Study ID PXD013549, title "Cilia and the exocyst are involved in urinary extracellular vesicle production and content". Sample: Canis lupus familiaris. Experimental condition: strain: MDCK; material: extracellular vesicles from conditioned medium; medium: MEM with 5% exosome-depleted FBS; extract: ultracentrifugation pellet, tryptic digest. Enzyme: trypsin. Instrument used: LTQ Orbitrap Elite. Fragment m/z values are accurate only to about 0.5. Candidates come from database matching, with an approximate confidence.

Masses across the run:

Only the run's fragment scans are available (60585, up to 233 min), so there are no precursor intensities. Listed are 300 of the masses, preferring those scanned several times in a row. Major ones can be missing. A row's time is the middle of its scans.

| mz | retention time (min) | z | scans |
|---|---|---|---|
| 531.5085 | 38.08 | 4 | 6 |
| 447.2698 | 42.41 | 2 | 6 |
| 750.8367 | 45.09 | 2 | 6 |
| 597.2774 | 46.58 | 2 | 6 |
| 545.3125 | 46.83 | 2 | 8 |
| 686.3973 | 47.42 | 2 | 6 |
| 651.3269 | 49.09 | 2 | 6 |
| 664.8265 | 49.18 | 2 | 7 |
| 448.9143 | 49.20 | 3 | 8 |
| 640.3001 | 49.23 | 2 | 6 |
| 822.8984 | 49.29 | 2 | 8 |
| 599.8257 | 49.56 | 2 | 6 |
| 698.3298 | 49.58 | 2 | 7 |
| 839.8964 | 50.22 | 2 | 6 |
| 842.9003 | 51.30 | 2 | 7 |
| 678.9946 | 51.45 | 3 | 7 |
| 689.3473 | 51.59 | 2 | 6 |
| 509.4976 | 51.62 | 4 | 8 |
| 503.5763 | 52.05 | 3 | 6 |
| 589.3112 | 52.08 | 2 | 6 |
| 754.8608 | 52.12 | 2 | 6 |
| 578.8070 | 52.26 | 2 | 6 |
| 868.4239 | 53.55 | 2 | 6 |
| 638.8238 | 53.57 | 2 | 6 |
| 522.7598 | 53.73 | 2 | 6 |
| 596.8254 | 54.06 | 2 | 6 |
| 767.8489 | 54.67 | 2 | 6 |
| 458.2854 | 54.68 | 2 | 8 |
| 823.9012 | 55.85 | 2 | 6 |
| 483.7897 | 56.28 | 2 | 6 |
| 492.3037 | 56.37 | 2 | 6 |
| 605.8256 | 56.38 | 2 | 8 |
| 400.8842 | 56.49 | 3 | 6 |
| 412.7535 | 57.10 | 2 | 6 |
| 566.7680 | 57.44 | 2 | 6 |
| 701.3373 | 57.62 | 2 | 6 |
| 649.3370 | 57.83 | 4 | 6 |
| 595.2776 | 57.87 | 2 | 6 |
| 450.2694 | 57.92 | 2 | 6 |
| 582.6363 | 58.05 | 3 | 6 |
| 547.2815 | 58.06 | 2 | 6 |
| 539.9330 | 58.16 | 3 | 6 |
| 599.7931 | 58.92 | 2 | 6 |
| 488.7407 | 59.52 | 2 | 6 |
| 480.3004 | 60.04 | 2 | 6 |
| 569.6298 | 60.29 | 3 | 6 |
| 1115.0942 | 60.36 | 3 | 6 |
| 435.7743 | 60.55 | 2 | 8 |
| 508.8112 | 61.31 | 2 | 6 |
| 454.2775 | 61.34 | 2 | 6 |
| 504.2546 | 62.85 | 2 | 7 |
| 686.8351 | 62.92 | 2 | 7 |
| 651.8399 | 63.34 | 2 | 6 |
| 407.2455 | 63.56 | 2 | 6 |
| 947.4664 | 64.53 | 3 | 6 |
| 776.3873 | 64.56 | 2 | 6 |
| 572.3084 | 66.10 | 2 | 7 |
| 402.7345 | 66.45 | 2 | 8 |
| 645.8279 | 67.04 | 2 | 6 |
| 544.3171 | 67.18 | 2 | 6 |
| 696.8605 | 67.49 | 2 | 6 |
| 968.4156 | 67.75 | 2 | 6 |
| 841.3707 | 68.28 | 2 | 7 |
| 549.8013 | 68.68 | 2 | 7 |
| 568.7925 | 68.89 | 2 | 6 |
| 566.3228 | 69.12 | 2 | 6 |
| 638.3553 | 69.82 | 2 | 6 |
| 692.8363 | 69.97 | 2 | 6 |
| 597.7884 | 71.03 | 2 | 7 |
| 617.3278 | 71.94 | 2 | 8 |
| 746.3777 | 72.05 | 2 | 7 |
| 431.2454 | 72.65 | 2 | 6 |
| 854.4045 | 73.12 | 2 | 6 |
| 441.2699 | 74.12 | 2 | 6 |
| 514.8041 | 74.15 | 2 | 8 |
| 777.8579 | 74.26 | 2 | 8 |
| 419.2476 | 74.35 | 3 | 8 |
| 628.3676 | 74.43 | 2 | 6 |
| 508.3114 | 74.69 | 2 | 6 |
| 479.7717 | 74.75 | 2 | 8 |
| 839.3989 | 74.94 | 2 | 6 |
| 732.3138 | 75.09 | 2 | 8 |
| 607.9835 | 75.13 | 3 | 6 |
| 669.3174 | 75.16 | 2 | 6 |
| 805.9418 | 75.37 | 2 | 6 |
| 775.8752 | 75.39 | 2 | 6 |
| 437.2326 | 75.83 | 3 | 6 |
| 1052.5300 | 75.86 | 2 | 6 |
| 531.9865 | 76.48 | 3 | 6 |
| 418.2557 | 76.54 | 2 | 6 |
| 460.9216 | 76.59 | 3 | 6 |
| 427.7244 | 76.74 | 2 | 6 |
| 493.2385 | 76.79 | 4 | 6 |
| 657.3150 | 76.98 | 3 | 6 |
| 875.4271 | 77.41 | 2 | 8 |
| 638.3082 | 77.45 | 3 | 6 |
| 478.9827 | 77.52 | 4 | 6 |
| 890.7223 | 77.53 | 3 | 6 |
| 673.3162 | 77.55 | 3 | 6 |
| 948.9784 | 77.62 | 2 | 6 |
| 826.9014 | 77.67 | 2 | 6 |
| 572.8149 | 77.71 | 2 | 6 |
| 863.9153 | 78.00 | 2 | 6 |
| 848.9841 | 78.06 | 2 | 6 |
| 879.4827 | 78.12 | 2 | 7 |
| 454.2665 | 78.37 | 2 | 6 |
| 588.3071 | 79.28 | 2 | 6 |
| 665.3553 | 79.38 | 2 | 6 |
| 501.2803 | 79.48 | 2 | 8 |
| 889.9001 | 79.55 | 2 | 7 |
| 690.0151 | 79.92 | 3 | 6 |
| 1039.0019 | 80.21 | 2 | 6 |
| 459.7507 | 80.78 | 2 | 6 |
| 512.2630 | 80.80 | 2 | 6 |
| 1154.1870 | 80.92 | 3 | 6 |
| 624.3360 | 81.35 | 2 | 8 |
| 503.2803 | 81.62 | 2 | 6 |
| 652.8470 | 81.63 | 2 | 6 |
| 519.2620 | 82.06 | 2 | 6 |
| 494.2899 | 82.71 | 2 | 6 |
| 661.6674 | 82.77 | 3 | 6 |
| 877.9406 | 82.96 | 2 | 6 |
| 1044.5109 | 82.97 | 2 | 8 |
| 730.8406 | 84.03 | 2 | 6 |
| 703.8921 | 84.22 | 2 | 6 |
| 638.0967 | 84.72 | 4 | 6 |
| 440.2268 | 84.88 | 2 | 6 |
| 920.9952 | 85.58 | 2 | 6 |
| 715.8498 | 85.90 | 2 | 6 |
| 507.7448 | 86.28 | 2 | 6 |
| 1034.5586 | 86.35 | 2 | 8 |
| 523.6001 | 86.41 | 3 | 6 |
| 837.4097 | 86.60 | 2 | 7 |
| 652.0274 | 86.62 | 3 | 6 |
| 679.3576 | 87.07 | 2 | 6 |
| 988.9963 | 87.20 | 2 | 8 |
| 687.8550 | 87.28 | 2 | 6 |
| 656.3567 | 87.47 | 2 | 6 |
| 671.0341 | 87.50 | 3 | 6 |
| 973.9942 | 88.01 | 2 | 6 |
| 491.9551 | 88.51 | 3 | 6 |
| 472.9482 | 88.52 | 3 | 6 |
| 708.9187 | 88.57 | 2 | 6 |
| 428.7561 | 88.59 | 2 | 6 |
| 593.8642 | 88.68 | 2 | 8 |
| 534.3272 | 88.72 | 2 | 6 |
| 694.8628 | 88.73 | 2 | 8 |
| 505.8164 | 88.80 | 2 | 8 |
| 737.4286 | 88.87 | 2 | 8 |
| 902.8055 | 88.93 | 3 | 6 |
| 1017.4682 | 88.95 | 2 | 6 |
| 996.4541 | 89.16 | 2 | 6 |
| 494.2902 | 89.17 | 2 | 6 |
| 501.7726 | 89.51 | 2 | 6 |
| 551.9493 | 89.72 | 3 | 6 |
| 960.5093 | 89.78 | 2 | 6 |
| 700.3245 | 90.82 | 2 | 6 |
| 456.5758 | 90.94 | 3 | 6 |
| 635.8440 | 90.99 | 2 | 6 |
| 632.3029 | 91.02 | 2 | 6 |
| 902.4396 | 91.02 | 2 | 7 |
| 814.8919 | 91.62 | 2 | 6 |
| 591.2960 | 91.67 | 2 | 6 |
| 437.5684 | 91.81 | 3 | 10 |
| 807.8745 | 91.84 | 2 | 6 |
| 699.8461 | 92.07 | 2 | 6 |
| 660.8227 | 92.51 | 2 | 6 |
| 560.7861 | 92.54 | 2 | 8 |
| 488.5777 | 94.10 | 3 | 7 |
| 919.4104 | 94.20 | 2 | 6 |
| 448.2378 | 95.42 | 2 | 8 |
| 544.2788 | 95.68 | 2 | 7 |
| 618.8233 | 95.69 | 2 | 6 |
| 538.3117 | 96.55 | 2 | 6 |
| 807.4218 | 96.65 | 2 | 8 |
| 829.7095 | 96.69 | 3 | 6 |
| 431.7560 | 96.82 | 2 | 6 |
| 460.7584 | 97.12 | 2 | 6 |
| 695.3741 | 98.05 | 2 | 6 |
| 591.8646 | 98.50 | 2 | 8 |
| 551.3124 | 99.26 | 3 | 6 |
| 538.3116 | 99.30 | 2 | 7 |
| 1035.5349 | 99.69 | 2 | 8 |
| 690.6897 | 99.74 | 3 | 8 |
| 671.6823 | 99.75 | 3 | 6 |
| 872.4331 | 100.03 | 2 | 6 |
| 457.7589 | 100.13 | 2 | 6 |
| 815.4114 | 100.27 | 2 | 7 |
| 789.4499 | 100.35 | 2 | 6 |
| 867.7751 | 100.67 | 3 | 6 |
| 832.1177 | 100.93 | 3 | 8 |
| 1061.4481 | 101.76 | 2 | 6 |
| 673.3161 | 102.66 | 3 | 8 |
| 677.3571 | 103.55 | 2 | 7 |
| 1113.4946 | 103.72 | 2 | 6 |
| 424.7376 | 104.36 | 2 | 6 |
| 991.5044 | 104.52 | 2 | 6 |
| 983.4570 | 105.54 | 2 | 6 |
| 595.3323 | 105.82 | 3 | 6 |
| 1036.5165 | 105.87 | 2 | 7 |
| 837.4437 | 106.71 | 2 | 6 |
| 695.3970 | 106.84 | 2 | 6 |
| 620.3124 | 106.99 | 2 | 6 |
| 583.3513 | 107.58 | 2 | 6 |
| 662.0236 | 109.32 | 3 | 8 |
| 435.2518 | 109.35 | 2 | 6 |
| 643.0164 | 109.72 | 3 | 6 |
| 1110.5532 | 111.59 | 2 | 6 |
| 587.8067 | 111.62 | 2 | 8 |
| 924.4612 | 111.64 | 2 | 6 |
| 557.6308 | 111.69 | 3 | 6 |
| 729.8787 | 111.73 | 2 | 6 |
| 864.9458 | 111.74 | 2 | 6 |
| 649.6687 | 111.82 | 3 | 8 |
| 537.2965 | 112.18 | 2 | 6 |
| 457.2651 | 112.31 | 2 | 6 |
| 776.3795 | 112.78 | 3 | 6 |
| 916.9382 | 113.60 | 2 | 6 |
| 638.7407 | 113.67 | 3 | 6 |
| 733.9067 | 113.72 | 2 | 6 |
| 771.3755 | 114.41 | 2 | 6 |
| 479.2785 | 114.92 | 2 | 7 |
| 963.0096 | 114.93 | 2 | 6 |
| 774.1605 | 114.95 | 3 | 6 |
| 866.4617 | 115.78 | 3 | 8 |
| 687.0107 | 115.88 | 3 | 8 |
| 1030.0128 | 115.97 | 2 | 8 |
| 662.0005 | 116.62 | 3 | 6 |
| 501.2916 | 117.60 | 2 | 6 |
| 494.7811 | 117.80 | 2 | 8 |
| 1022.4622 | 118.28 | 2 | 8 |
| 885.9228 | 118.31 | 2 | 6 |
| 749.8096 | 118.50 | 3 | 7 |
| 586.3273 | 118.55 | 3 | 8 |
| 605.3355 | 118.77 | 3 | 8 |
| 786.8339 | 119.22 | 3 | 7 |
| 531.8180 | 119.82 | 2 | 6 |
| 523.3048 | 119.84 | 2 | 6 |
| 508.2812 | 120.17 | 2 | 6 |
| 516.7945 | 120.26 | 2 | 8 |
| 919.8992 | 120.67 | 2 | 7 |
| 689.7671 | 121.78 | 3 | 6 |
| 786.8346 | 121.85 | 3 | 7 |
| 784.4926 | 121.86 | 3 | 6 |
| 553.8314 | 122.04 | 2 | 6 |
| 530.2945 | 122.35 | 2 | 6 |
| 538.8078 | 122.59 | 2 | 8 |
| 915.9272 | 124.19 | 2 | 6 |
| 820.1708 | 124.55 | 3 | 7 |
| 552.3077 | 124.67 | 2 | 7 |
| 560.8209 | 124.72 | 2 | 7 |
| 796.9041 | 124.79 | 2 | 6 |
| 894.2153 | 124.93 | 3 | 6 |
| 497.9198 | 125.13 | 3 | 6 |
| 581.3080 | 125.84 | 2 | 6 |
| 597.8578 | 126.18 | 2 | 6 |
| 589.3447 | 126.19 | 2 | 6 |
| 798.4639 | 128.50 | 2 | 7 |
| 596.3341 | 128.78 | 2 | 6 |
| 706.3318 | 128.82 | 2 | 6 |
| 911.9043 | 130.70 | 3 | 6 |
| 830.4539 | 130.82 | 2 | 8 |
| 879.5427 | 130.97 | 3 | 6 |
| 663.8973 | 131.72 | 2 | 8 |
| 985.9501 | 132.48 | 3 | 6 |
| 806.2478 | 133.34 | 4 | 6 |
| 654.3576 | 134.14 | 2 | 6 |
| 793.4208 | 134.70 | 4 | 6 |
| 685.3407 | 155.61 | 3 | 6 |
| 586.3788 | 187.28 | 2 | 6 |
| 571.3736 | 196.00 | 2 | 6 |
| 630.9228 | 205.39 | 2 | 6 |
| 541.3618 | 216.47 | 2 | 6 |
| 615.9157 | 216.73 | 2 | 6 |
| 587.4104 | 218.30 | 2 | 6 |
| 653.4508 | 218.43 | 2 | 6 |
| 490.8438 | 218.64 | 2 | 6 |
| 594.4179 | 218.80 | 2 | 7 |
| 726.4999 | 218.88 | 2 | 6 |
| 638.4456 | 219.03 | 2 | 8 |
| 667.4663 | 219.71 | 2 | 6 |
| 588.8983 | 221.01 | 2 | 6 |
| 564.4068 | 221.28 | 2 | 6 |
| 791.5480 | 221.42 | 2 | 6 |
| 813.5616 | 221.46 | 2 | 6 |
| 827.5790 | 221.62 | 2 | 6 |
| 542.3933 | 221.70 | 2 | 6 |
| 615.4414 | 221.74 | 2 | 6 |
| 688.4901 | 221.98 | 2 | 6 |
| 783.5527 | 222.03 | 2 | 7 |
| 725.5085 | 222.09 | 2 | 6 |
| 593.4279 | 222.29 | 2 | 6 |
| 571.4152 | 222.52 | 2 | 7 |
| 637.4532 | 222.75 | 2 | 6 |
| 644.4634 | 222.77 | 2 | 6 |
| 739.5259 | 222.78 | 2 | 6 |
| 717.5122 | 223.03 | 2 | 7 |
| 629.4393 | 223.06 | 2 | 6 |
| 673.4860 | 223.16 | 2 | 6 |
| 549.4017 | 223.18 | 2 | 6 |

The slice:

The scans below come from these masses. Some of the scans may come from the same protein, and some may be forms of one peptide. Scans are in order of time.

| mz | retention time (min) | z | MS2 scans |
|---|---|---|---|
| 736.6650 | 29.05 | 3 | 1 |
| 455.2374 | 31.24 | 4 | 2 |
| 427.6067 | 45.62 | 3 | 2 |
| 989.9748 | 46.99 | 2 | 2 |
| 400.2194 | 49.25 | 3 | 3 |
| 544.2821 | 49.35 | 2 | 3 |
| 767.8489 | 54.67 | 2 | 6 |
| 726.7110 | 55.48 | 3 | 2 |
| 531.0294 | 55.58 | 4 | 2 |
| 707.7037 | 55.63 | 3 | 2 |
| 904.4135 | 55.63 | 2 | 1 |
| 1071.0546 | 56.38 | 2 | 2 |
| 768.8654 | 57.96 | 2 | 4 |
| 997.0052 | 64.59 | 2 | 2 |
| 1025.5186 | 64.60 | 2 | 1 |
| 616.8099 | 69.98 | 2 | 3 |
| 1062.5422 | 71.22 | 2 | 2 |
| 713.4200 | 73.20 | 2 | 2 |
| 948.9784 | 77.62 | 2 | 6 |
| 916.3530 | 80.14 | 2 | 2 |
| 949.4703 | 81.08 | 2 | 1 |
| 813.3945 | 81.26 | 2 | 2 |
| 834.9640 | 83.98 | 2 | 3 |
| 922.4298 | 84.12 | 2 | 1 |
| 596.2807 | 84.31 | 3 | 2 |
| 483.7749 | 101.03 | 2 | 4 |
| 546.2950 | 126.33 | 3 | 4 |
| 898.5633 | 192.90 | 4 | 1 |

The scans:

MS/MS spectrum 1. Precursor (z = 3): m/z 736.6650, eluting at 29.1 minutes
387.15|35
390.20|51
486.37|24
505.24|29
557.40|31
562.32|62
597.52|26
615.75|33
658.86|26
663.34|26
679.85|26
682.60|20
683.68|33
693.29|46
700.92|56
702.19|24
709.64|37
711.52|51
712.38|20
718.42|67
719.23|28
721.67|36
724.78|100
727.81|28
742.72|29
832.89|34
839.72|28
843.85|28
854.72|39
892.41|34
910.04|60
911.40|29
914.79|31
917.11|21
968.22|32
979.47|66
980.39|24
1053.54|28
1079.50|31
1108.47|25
Peptide: RDDLGKGDNEESTQTGN(deam)AGSR
Confidence in the match: 99%
Peak labels: 387.15: b3, 390.20: y4, 486.37: b9++, 505.24: y5, 557.40: b5, 562.32: y6, 615.75: b11++, 658.86: b12++, 663.34: y7, 709.64: b13++, 843.85: b16-NH3++ or b16-H2O++, 854.72: y17++, 892.41: y9, 910.04: b17++, 911.40: y18++, 979.47: y10, 980.39: y10 isotope, 1108.47: y11

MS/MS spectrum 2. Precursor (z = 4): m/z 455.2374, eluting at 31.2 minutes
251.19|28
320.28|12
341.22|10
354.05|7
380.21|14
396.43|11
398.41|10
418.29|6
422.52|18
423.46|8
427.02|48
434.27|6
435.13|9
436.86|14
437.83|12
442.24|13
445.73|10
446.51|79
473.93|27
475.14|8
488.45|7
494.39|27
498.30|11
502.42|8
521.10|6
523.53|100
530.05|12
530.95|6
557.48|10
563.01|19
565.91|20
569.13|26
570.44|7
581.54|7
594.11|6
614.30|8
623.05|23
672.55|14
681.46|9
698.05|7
Peptide: LHSHVNALHQGPHTNR
Confidence in the match: 99%
Peak labels: 251.19: b2, 341.22: y6++, 354.05: y9+++, 380.21: b7++ or b10+++, 436.86: b8++, 473.93: y8++, 523.53: y14+++, 565.91: y10++, 569.13: y15+++ or b10++, 623.05: y11++, 672.55: y12++, 681.46: y6

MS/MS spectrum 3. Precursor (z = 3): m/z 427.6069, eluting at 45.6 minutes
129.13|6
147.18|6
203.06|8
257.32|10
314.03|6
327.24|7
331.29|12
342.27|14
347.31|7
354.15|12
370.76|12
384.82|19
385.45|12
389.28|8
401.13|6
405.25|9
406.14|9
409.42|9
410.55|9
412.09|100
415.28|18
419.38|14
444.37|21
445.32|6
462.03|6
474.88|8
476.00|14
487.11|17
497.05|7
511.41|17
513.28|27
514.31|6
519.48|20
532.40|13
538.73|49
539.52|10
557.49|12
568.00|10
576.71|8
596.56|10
Peptide: LRKDPNIIIAK
Confidence in the match: 99%
Peak labels: 129.13: y1-H2O, 147.18: y1, 257.32: b4++, 331.29: y3, 384.82: y7++, 419.38: b7++, 444.37: y4, 445.32: y4 isotope, 476.00: b8++, 513.28: b4, 514.31: b4 isotope, 532.40: b9++, 557.49: y5, 568.00: b10++

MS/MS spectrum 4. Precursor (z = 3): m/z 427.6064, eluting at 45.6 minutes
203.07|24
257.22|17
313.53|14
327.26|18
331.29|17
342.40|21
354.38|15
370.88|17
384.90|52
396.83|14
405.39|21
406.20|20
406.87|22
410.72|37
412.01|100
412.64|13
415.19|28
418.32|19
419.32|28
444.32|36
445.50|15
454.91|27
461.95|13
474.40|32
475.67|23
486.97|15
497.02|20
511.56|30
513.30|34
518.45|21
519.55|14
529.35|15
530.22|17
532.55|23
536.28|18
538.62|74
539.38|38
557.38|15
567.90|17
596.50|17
Same precursor as scan 3 and at about the same time. Recurring here: that scan's b4++, b7++, b9++, b10++, y3, y4, y5 and y7++.
Peptide: LRKDPNIIIAK
Confidence in the match: 98%
Peak labels: 257.22: b4++, 331.29: y3, 384.90: y7++, 419.32: b7++, 444.32: y4, 445.50: y4 isotope, 513.30: b4, 532.55: b9++, 557.38: y5, 567.90: b10++

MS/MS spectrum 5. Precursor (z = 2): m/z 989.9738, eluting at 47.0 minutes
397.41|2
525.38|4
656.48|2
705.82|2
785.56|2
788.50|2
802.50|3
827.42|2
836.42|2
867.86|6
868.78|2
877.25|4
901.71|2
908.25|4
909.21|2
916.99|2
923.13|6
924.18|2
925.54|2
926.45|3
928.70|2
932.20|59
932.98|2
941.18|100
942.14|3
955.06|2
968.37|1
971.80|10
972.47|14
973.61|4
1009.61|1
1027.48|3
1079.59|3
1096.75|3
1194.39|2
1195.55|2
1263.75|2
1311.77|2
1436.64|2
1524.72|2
Peptide: ELIVDSKS(ph)EEEDKHLK
Confidence in the match: 95%
Peak labels: 525.38: y4, 656.48: y11-H3PO4++, 867.86: b15-H3PO4++, 941.18: parent-H3PO4++, 1027.48: y8, 1096.75: y9-H3PO4, 1311.77: y11-H3PO4

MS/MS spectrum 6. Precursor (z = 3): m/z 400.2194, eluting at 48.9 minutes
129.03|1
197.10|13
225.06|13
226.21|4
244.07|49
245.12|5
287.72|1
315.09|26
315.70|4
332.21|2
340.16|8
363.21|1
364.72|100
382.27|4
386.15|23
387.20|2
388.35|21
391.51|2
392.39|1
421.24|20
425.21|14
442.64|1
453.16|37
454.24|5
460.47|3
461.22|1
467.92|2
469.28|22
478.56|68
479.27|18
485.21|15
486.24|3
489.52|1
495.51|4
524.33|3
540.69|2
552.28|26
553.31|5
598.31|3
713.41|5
Peptide: EIDLVNRDPK
Confidence in the match: 90%
Peak labels: 225.06: b2-H2O, 244.07: y2, 315.09: y5++, 340.16: b3-H2O, 364.72: y6++, 453.16: b4-H2O, 454.24: b4-H2O isotope, 469.28: b8-H2O++, 478.56: b8++ or y8++, 552.28: b5-H2O, 553.31: b5-H2O isotope

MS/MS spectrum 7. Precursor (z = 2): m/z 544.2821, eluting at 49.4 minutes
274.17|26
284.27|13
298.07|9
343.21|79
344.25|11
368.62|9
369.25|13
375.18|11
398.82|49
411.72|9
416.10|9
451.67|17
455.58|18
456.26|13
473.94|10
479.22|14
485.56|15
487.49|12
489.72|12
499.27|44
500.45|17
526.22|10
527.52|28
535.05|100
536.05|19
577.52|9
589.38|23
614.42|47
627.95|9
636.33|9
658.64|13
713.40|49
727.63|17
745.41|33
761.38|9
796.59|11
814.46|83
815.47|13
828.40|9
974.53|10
Peptide: IC(cam)TVDGVPAR
Confidence in the match: 99%
Peak labels: 274.17: b2, 343.21: y3, 375.18: b3, 456.26: b4-H2O, 499.27: y5, 500.45: y5 isotope, 535.05: parent-H2O++, 589.38: b5, 614.42: y6, 713.40: y7, 745.41: b7, 814.46: y8, 815.47: y8 isotope, 974.53: y9

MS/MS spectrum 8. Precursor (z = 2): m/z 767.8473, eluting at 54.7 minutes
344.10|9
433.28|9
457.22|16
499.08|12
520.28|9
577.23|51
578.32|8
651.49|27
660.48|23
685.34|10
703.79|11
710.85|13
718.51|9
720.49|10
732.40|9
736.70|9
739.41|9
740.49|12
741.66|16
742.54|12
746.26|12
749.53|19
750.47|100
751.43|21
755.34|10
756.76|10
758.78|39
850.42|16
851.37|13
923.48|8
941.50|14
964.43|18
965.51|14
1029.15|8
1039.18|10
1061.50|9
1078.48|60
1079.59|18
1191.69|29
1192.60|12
Peptide: NTQINNSWGSEER
Confidence in the match: 99%
Peak labels: 344.10: b3, 433.28: y3, 457.22: b4, 520.28: y4, 577.23: y5, 578.32: y5 isotope, 660.48: y11++, 685.34: b6, 710.85: y12++, 755.34: b7-NH3, 758.78: parent-H2O++, 850.42: y7, 941.50: b8-NH3, 964.43: y8, 965.51: y8 isotope, 1078.48: y9, 1079.59: y9 isotope, 1191.69: y10, 1192.60: y10 isotope

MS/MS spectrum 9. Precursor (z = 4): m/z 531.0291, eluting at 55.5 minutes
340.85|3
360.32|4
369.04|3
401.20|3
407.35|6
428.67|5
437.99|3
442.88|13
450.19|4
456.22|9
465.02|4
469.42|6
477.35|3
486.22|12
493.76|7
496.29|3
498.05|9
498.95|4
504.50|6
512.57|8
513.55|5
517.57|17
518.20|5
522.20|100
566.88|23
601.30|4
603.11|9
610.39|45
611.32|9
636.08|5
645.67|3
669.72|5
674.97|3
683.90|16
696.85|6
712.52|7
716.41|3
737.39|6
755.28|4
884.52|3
Peptide: GGTVKPASGFSATEDAQTLRK
Confidence in the match: 99%
Peak labels: 442.88: b10-H2O++, 456.22: y12+++, 486.22: b11-H2O++, 517.57: y4, 566.88: y10++, 603.11: y17+++, 610.39: y11++, 683.90: y12++, 712.52: y13++, 716.41: y6, 737.39: b9-H2O, 755.28: b9

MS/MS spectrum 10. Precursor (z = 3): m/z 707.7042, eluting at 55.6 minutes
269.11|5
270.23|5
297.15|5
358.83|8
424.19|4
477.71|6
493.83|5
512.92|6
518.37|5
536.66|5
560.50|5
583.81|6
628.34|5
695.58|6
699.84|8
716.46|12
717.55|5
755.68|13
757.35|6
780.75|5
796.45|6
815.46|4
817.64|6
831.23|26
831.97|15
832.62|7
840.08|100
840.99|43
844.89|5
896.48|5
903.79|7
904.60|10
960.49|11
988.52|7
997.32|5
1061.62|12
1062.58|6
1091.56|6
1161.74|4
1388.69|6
Peptide: GGTVKPASGFSATEDAQTLRK
Confidence in the match: 90%
Peak labels: 297.15: b4-H2O, 358.83: y6++, 560.50: y16+++, 628.34: y5-NH3, 716.46: y6, 717.55: y6 isotope, 755.68: y14++ or b9, 831.23: y16-H2O++ or y7, 840.08: y16++, 960.49: y8, 1061.62: y9, 1062.58: y9 isotope, 1161.74: b13, 1388.69: b15-NH3

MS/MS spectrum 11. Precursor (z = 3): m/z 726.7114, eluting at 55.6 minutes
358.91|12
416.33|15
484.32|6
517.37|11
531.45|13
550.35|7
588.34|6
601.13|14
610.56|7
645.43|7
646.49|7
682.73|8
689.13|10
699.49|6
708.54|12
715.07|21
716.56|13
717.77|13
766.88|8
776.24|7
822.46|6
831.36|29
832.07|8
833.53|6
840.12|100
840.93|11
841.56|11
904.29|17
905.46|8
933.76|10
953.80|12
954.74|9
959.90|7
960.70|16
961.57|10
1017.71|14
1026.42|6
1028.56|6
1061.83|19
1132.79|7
Compared with scan 10, this peptide measures about 57.02 Da heavier. Recurring here: scan 10's y6, y6++, y8, y9 and y16++.
Peptide: (cam)-GGTVKPASGFSATEDAQTLRK
Confidence in the match: 70%
Peak labels: 358.91: y6++, 416.33: y3, 517.37: y4, 531.45: y9++, 550.35: b12-H2O++, 645.43: y5, 689.13: y20+++, 699.49: y6-NH3, 716.56: y6, 822.46: b17-H2O++, 831.36: y7 or b17++, 840.12: y16++, 904.29: y17++, 953.80: y18++, 960.70: y8, 961.57: y8 isotope, 1028.56: b11-H2O, 1061.83: y9, 1132.79: y10

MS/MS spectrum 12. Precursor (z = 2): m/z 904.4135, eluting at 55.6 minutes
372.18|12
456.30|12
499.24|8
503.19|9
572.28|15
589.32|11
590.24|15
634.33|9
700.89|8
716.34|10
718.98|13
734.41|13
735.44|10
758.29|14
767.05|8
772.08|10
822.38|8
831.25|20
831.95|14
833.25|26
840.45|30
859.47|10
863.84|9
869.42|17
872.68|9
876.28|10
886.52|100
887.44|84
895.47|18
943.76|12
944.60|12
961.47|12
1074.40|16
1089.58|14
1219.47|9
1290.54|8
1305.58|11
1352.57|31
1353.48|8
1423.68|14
Peptide: (ac)-AEEMSEKQVYDAHTK
Confidence in the match: 99%
Peak labels: 372.18: b3, 456.30: y4, 503.19: b4, 572.28: b5-H2O, 590.24: b5, 716.34: y6-H2O, 718.98: y12++, 734.41: y6, 895.47: parent-H2O++, 961.47: y8, 1074.40: b9, 1089.58: y9, 1219.47: b10-H2O, 1305.58: y11, 1352.57: b11, 1353.48: b11 isotope, 1423.68: b12

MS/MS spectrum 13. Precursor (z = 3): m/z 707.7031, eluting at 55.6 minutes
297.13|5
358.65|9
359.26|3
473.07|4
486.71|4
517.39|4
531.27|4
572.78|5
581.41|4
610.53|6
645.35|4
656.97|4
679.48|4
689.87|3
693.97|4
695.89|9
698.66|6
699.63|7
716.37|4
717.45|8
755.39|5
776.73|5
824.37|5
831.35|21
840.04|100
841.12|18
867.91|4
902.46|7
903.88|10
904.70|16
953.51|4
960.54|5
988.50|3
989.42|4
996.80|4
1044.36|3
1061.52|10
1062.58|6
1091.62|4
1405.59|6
The same neutral mass as scan 9, at another charge and at about the same time. The peaks in common include that scan's b9, y4, y6 and y11++.
Peptide: GGTVKPASGFSATEDAQTLRK
Confidence in the match: 99%
Peak labels: 297.13: b4-H2O, 358.65: y6++, 517.39: y4, 581.41: b13++, 610.53: y11++, 645.35: y5, 716.37: y6, 755.39: b9, 831.35: y7, 840.04: y16++, 902.46: b10, 903.88: y17++, 953.51: y18++, 960.54: y8, 989.42: b11, 1061.52: y9, 1062.58: y9 isotope, 1405.59: b15

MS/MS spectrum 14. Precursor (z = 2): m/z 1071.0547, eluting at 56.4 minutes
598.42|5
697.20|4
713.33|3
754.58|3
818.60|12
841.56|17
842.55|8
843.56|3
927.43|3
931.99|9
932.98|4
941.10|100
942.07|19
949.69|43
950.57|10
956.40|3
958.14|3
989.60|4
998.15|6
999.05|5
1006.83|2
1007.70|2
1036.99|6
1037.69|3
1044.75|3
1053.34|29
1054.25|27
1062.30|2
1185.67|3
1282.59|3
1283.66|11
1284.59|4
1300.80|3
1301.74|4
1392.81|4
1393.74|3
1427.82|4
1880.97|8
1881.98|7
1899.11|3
Peptide: QVYDAHTKEIDLVNRDPK
Confidence in the match: 90%
Peak labels: 697.20: b6-NH3, 818.60: y14++, 841.56: y7, 842.55: y7 isotope, 949.69: b16++, 956.40: y8, 1185.67: b10, 1282.59: b11-H2O, 1283.66: b11-NH3, 1284.59: b11-NH3 isotope, 1300.80: b11, 1427.82: y12, 1880.97: b16-NH3, 1881.98: b16-NH3 isotope

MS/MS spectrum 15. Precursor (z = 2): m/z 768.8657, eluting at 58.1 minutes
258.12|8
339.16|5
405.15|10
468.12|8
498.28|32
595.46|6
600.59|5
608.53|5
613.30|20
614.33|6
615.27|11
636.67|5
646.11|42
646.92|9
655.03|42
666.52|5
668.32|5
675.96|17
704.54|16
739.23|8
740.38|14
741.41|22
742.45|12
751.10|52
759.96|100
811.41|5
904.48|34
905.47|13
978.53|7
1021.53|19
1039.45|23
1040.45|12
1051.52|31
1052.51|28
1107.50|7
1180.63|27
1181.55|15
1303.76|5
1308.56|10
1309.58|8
Peptide: EVQEFYKDTYSK
Confidence in the match: 99%
Peak labels: 339.16: b3-H2O, 468.12: b4-H2O, 498.28: y4, 613.30: y5, 614.33: y5 isotope, 615.27: b5-H2O, 646.11: y10-H2O++, 655.03: y10++, 704.54: y11++, 741.41: y6, 742.45: y6 isotope, 759.96: parent-H2O++, 904.48: y7, 905.47: y7 isotope, 1021.53: b8-H2O, 1039.45: b8, 1040.45: b8 isotope, 1051.52: y8, 1180.63: y9, 1181.55: y9 isotope, 1303.76: b10, 1308.56: y10, 1309.58: y10 isotope

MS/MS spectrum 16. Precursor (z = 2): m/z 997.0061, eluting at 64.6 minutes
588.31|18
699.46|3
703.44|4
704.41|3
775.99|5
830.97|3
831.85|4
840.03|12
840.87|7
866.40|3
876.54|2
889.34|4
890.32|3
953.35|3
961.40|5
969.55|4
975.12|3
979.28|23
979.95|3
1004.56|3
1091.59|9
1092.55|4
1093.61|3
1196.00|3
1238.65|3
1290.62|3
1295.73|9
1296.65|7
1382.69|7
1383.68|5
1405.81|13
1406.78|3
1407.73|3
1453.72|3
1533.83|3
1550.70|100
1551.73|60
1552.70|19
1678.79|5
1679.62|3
Relative to scan 13, this peptide measures about 128.09 Da lighter. Shared peaks include that scan's b15. Shifted by that mass, divided by the ion's charge: scan 13's y6 to 588.31 (y5 here), y7 to 703.44 (y6 here), y16++ to 775.99 (y15++ here), y17++ to 840.03 (y16++ here).
Peptide: GGTVKPASGFSATEDAQTLR
Confidence in the match: 99%
Peak labels: 588.31: y5, 703.44: y6, 775.99: y15++, 840.03: y16++, 1004.56: y9, 1091.59: y10, 1092.55: y10 isotope, 1238.65: y11, 1290.62: b14, 1295.73: y12, 1296.65: y12 isotope, 1382.69: y13, 1383.68: y13 isotope, 1405.81: b15, 1406.78: b15 isotope, 1453.72: y14, 1533.83: y15-NH3, 1550.70: y15, 1551.73: y15 isotope, 1678.79: y16, 1679.62: y16 isotope

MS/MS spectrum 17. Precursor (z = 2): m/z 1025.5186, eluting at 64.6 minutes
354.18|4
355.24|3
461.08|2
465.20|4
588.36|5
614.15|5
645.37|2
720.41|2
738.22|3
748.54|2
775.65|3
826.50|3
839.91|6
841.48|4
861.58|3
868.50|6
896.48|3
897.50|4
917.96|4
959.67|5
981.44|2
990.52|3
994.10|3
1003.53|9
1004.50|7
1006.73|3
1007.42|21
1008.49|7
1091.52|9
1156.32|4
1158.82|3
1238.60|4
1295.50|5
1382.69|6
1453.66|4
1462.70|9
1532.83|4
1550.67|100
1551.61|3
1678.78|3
Peptide: (cam)-GGTVKPASGFSATEDAQTLR
Confidence in the match: 30%
Peak labels: 354.18: b4-H2O, 588.36: y5, 839.91: y16++, 1004.50: y9, 1091.52: y10, 1238.60: y11, 1295.50: y12, 1382.69: y13, 1453.66: y14, 1462.70: b15, 1532.83: y15-H2O, 1550.67: y15, 1551.61: y15 isotope, 1678.78: y16

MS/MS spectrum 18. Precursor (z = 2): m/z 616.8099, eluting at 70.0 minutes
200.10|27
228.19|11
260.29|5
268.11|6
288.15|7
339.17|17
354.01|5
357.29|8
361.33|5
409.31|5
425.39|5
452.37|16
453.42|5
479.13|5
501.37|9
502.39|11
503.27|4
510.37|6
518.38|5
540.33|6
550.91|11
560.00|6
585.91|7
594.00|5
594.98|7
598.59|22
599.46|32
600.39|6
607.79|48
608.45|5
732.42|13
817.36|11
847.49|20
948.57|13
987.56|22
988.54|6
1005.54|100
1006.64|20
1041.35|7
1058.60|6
Peptide: (cam)-GLGTDDDTLIR
Confidence in the match: 80%
Peak labels: 200.10: a2, 228.19: b2, 288.15: y2, 501.37: b5, 502.39: y4, 550.91: y10-H2O++, 560.00: y10++, 607.79: parent-H2O++, 732.42: y6, 847.49: y7, 948.57: y8, 987.56: y9-H2O, 1005.54: y9, 1006.64: y9 isotope, 1058.60: b10

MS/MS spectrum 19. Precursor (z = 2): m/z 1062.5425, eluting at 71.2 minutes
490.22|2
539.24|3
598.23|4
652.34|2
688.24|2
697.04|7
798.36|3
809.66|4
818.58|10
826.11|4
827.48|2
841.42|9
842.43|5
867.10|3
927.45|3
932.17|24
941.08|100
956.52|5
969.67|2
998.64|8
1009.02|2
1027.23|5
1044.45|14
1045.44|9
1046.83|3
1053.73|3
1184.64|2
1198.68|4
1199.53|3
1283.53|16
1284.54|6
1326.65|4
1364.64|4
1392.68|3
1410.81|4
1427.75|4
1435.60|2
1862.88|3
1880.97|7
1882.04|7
Against scan 14, the neutral mass is about 17.02 Da lighter. The peaks in common include scan 14's y7, y8, y12 and y14++. Shifted by that mass, divided by the ion's charge: scan 14's b11 to 1283.53, b16++ to 941.08.
Peptide: (pyro)-QVYDAHTKEIDLVNRDPK
Confidence in the match: 90%
Peak labels: 798.36: b7, 818.58: y14++, 841.42: y7, 842.43: y7 isotope, 867.10: y15-H2O++, 932.17: b16-H2O++, 941.08: b16++, 956.52: y8, 1053.73: parent-H2O++, 1198.68: y10, 1199.53: y10 isotope, 1283.53: b11, 1284.54: b11 isotope, 1326.65: y11, 1410.81: y12-NH3, 1427.75: y12, 1862.88: b16-H2O, 1880.97: b16, 1882.04: b16 isotope

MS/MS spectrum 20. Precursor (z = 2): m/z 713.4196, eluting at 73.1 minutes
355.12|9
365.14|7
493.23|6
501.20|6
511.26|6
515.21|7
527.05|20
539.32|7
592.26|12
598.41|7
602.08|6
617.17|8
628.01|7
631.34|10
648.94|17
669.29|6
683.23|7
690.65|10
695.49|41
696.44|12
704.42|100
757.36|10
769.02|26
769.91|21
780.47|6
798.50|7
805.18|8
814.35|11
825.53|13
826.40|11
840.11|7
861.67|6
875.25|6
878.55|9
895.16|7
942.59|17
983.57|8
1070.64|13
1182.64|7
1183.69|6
Peptide: ELIQK(cam)ELTIGPK
Confidence in the match: 65%
Other contenders: ELIQKE(cam)LTIGPK - 10%
The doubt is over which residue is modified.
Peak labels, taking the likeliest candidate: 515.21: y5, 527.05: y9-H2O++, 592.26: y10++ or b10++, 648.94: y11++, 669.29: b5, 704.42: parent-H2O++, 757.36: y7, 780.47: b6-H2O, 798.50: b6, 942.59: y8, 1070.64: y9, 1182.64: b10

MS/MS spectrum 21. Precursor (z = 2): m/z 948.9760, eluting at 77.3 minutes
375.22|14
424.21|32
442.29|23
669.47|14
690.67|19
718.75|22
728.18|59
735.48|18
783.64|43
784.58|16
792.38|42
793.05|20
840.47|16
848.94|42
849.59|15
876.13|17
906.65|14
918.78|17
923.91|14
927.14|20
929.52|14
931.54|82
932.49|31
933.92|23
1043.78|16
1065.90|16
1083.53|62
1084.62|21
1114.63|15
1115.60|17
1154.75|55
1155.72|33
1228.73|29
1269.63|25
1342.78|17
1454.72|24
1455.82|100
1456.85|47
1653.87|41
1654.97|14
Peptide: SLLEGQDAHYNNLPTPK
Confidence in the match: 99%
Peak labels: 442.29: y4, 669.47: y6, 690.67: y12-H2O++, 728.18: y13++, 783.64: y7, 784.58: y7 isotope, 792.38: y14++, 848.94: y15++, 876.13: b16++, 929.52: y8-NH3, 1083.53: y9, 1084.62: y9 isotope, 1114.63: b10, 1154.75: y10, 1155.72: y10 isotope, 1228.73: b11, 1269.63: y11, 1342.78: b12, 1454.72: y13, 1455.82: b13, 1456.85: b13 isotope, 1653.87: b15, 1654.97: b15 isotope

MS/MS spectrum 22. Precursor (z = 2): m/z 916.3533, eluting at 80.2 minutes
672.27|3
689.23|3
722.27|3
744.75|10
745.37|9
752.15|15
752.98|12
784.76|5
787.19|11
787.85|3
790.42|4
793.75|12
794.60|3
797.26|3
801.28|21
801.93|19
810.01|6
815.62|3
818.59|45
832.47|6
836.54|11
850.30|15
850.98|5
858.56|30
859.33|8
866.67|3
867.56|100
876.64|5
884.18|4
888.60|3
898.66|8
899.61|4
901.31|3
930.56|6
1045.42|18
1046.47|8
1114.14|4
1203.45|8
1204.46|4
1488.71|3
Peptide: FHVS(ph)HELDSASS(ph)EIN
Confidence in the match: 45%
Other contenders: FHVS(ph)HELDSAS(ph)SEIN - 30%; FHVS(ph)HELDS(ph)ASSEIN - 10%
The doubt is over which residue is modified.
Peak labels, taking the likeliest candidate: 689.23: y7-H3PO4, 744.75: b13-H3PO4++, 787.19: y7, 793.75: b13++ or y14-H3PO4++, 801.28: b14-H3PO4++, 832.47: b7-H3PO4, 850.30: b14++, 867.56: parent-H3PO4++, 884.18: y8-H2O, 930.56: b7, 1045.42: b8, 1203.45: b10, 1204.46: b10 isotope, 1488.71: b13-H3PO4

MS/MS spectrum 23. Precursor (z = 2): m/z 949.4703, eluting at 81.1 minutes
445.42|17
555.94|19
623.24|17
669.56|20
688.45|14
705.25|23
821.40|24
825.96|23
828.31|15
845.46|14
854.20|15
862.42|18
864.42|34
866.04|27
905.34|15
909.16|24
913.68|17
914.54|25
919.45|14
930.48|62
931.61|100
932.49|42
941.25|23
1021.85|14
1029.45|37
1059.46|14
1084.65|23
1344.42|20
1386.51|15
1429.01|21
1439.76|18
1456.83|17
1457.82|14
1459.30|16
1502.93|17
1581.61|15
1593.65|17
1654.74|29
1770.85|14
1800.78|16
Peptide: none found

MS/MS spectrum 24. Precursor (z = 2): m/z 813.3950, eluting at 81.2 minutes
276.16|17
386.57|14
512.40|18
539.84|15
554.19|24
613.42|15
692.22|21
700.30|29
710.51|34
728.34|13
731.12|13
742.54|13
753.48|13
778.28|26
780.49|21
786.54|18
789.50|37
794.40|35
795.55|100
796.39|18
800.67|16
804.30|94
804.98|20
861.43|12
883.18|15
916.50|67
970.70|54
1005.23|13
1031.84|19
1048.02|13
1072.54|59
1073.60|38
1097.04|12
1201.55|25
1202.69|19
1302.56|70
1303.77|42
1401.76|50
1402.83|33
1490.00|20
Peptide: HSVTEGVSETSFFAK
Confidence in the match: 99%
Peak labels: 512.40: y4, 554.19: b5, 692.22: b7-H2O or y13-H2O++, 700.30: y6, 710.51: b7, 804.30: parent-H2O++, 916.50: y8, 1072.54: y10, 1073.60: y10 isotope, 1201.55: y11, 1202.69: y11 isotope, 1302.56: y12, 1401.76: y13, 1402.83: y13 isotope

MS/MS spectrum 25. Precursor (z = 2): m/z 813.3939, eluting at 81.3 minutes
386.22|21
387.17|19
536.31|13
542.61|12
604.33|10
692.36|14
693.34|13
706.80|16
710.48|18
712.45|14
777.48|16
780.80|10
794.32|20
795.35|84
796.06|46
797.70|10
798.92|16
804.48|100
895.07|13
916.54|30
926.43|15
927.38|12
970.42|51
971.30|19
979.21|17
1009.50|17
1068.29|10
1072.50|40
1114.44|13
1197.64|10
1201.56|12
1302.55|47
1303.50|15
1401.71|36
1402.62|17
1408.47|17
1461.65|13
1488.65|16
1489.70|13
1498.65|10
Same precursor as scan 24 and at about the same time. Recurring here: scan 24's b7, y8, y10, y11, y12 and y13.
Peptide: HSVTEGVSETSFFAK
Confidence in the match: 99%
Peak labels: 536.31: b5-H2O, 692.36: b7-H2O, 710.48: b7, 804.48: parent-H2O++, 916.54: y8, 926.43: b9, 1009.50: b10-H2O, 1072.50: y10, 1114.44: b11, 1201.56: y11, 1302.55: y12, 1303.50: y12 isotope, 1401.71: y13, 1402.62: y13 isotope, 1408.47: b13, 1461.65: b14-H2O, 1488.65: y14, 1489.70: y14 isotope

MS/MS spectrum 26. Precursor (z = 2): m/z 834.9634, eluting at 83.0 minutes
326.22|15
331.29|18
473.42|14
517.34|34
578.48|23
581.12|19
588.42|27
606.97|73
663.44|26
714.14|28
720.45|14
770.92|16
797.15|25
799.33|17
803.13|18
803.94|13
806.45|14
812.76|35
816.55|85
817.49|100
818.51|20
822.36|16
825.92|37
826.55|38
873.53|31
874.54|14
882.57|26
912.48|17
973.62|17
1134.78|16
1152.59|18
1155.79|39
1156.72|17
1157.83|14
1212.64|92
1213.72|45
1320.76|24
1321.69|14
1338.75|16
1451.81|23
Peptide: ELTIGPKLQD(cam)ADIAK
Confidence in the match: 60%
Other contenders: ELTIGPK(cam)LQDADIAK - 15%
The doubt is over which residue is modified.
Peak labels, taking the likeliest candidate: 326.22: b3-H2O, 331.29: y3, 517.34: y5, 578.48: y10++, 606.97: y11++, 663.44: y12++, 714.14: y13++, 770.92: y14++, 799.33: y7-H2O, 817.49: y7, 818.51: y7 isotope, 825.92: parent-H2O++, 912.48: y8-H2O, 1134.78: b10-H2O, 1152.59: b10, 1155.79: y10, 1156.72: y10 isotope, 1212.64: y11, 1213.72: y11 isotope, 1320.76: b12-H2O, 1338.75: b12, 1451.81: b13

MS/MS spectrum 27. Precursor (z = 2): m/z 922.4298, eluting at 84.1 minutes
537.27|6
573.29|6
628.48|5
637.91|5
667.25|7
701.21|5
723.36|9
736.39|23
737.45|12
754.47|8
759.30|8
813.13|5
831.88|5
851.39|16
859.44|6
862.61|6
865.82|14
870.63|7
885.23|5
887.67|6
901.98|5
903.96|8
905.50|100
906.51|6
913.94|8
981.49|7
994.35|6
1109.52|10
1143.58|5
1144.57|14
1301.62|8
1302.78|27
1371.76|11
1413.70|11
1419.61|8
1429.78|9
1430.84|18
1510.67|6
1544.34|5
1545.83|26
Peptide: (cam)-NKDQGTYEDYVEGLR
Confidence in the match: 50%
Other contenders: NK(cam)DQGTYEDYVEGLR - 20%; NKD(cam)QGTYEDYVEGLR - 5%
The doubt is over which residue is modified.
Peak labels, taking the likeliest candidate: 573.29: y5, 701.21: b6, 736.39: y6, 737.45: y6 isotope, 851.39: y7, 1143.58: y9, 1301.62: y11, 1429.78: y12

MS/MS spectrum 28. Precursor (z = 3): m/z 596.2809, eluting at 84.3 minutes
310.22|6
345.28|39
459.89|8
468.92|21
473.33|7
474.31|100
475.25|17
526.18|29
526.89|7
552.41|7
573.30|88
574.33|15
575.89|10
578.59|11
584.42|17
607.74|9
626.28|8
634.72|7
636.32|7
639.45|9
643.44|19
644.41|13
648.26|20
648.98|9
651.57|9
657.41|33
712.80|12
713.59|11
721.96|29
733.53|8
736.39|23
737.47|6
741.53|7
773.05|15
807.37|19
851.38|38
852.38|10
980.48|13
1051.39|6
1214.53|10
Peptide: NKDQGTYEDYVEGLR
Confidence in the match: 99%
Peak labels: 345.28: y3, 459.89: b8-H2O++, 468.92: b8++, 474.31: y4, 475.25: y4 isotope, 526.18: b9++ or b5-NH3, 573.30: y5, 574.33: y5 isotope, 607.74: b10++, 626.28: b6-H2O, 648.26: b11-H2O++, 651.57: y11++, 657.41: b11++, 712.80: b12-H2O++, 721.96: b12++, 736.39: y6, 737.47: y6 isotope, 741.53: b13-H2O++, 773.05: y13++, 807.37: b7, 851.38: y7, 852.38: y7 isotope, 980.48: y8, 1051.39: b9, 1214.53: b10

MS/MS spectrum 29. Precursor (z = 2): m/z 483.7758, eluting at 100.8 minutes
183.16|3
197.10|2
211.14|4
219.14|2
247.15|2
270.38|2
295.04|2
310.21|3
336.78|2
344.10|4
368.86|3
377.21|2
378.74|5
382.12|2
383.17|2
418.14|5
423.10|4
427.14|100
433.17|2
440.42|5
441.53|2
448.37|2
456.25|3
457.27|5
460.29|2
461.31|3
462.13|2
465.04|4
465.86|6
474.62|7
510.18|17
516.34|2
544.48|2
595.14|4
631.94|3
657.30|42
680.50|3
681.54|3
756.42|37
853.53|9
Peptide: LPVFSTFR
Confidence in the match: 99%
Peak labels: 183.16: a2, 211.14: b2, 310.21: b3, 378.74: y6++, 423.10: y3, 427.14: y7++, 457.27: b4, 510.18: y4, 516.34: a5, 657.30: y5, 756.42: y6, 853.53: y7

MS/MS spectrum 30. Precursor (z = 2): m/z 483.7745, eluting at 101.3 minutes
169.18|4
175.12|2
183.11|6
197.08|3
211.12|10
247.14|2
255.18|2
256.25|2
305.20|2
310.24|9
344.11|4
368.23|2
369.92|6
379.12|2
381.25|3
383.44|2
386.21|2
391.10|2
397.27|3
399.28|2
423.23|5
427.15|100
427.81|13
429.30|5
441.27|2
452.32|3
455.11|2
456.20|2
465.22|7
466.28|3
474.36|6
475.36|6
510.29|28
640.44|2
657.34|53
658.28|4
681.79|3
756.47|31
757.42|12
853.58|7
The same precursor as scan 29 and at about the same time. Shared peaks include that scan's b2, b3, y3, y4, y5, y6, y7 and y7++.
Peptide: LPVFSTFR
Confidence in the match: 99%
Peak labels: 175.12: y1, 183.11: a2, 211.12: b2, 310.24: b3, 423.23: y3, 427.15: y7++, 429.30: a4, 510.29: y4, 657.34: y5, 658.28: y5 isotope, 756.47: y6, 757.42: y6 isotope, 853.58: y7

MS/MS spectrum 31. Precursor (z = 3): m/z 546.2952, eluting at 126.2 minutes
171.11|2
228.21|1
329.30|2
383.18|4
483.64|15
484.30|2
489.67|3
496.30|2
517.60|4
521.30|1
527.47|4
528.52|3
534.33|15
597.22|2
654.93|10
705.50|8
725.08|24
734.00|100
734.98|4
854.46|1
Peptide: GLGTDEDAIIGVLAHR
Confidence in the match: 90%
Peak labels: 171.11: b2, 228.21: b3, 383.18: y3, 483.64: y14-H2O+++, 484.30: b10-H2O++, 489.67: y14+++, 496.30: y4, 527.47: y15+++, 654.93: y12++, 705.50: y13++, 725.08: y14-H2O++, 734.00: y14++

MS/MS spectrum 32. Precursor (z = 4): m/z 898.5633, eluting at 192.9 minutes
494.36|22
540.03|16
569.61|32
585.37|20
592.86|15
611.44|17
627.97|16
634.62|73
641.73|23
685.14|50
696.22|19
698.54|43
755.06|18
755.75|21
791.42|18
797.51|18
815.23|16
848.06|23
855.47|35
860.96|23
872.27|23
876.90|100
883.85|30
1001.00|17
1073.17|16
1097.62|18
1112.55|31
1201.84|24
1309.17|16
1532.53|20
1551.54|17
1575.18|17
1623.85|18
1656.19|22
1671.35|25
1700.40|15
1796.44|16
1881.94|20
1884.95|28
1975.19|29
Peptide: no confident match

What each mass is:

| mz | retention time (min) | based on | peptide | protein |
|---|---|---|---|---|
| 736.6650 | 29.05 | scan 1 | RDDLGKGDNEESTQTGN(deam)AGSR | Superoxide dismutase [Cu-Zn] (A0A8C0Z6C8) |
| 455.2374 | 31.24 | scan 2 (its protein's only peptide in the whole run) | LHSHVNALHQGPHTNR | G6PD (rests on one peptide) |
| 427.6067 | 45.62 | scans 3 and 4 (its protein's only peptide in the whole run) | LRKDPNIIIAK | PDIA3 (rests on one peptide) |
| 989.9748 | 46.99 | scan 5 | ELIVDSKS(ph)EEEDKHLK | SPP1 |
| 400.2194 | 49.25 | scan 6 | EIDLVNRDPK | CAV1 |
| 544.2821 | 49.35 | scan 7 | IC(cam)TVDGVPAR | RRAS |
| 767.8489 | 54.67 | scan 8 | NTQINNSWGSEER | LGALS9 |
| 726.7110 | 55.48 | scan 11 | (cam)-GGTVKPASGFSATEDAQTLRK (uncertain) | ANXA4, if the peptide is right |
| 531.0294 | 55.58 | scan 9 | GGTVKPASGFSATEDAQTLRK | ANXA4 |
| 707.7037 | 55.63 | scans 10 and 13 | GGTVKPASGFSATEDAQTLRK | ANXA4 |
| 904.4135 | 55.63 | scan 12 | (ac)-AEEMSEKQVYDAHTK | CAV1 |
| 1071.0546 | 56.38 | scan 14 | QVYDAHTKEIDLVNRDPK | CAV1 |
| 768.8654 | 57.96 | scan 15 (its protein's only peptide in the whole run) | EVQEFYKDTYSK | CD9 (rests on one peptide) |
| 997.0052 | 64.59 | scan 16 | GGTVKPASGFSATEDAQTLR | ANXA4 |
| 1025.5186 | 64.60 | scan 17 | (cam)-GGTVKPASGFSATEDAQTLR (only a guess) | ANXA4, if the peptide is right |
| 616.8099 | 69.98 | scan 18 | (cam)-GLGTDDDTLIR (uncertain) | ANXA4, if the peptide is right |
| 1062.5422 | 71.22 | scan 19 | (pyro)-QVYDAHTKEIDLVNRDPK | CAV1 |
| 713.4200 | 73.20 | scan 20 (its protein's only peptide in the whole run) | ELIQK(cam)ELTIGPK (uncertain) | S100A8, if the peptide is right (rests on one peptide) |
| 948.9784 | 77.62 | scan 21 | SLLEGQDAHYNNLPTPK | KRT14 (or a close relative) |
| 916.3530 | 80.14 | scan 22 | FHVS(ph)HELDSASS(ph)EIN (site uncertain) | SPP1 |
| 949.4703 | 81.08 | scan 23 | not assigned | - |
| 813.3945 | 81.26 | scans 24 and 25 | HSVTEGVSETSFFAK | DLA-DQA1 |
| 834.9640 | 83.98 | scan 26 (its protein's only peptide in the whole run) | ELTIGPKLQD(cam)ADIAK (uncertain) | S100A8, if the peptide is right (rests on one peptide) |
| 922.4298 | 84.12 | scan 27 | (cam)-NKDQGTYEDYVEGLR (only a guess) | MYL6, if the peptide is right |
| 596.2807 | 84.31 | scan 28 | NKDQGTYEDYVEGLR | MYL6 |
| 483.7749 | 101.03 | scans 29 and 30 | LPVFSTFR | DLA-DQA1 |
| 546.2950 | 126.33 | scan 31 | GLGTDEDAIIGVLAHR | ANXA4 |
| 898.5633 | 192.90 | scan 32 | not assigned | - |

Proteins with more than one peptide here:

- Scans 5 and 22: 2 peptides of Secreted phosphoprotein 1 (SPP1, A0A8C0PHC3). These scans cover residues 273-303 of its 303 residues.
- Scans 6, 12, 14 and 19: 3 peptides of Caveolin-1 (CAV1, P33724). These scans cover residues 33-57 of its 178 residues.
- Scans 9, 10, 13, 16 and 31: 3 peptides of Annexin (ANXA4, A0A8C0P162). These scans cover residues 5-25 and 29-44 of its 363 residues. Scans 11, 17 and 18 may belong here too.
- Scans 24, 25, 29 and 30: 2 peptides of Major histocompatibility complex, class II, DQ alpha 1 (DLA-DQA1, A0A8I3S023). These scans cover residues 157-164 and 238-252 of its 341 residues.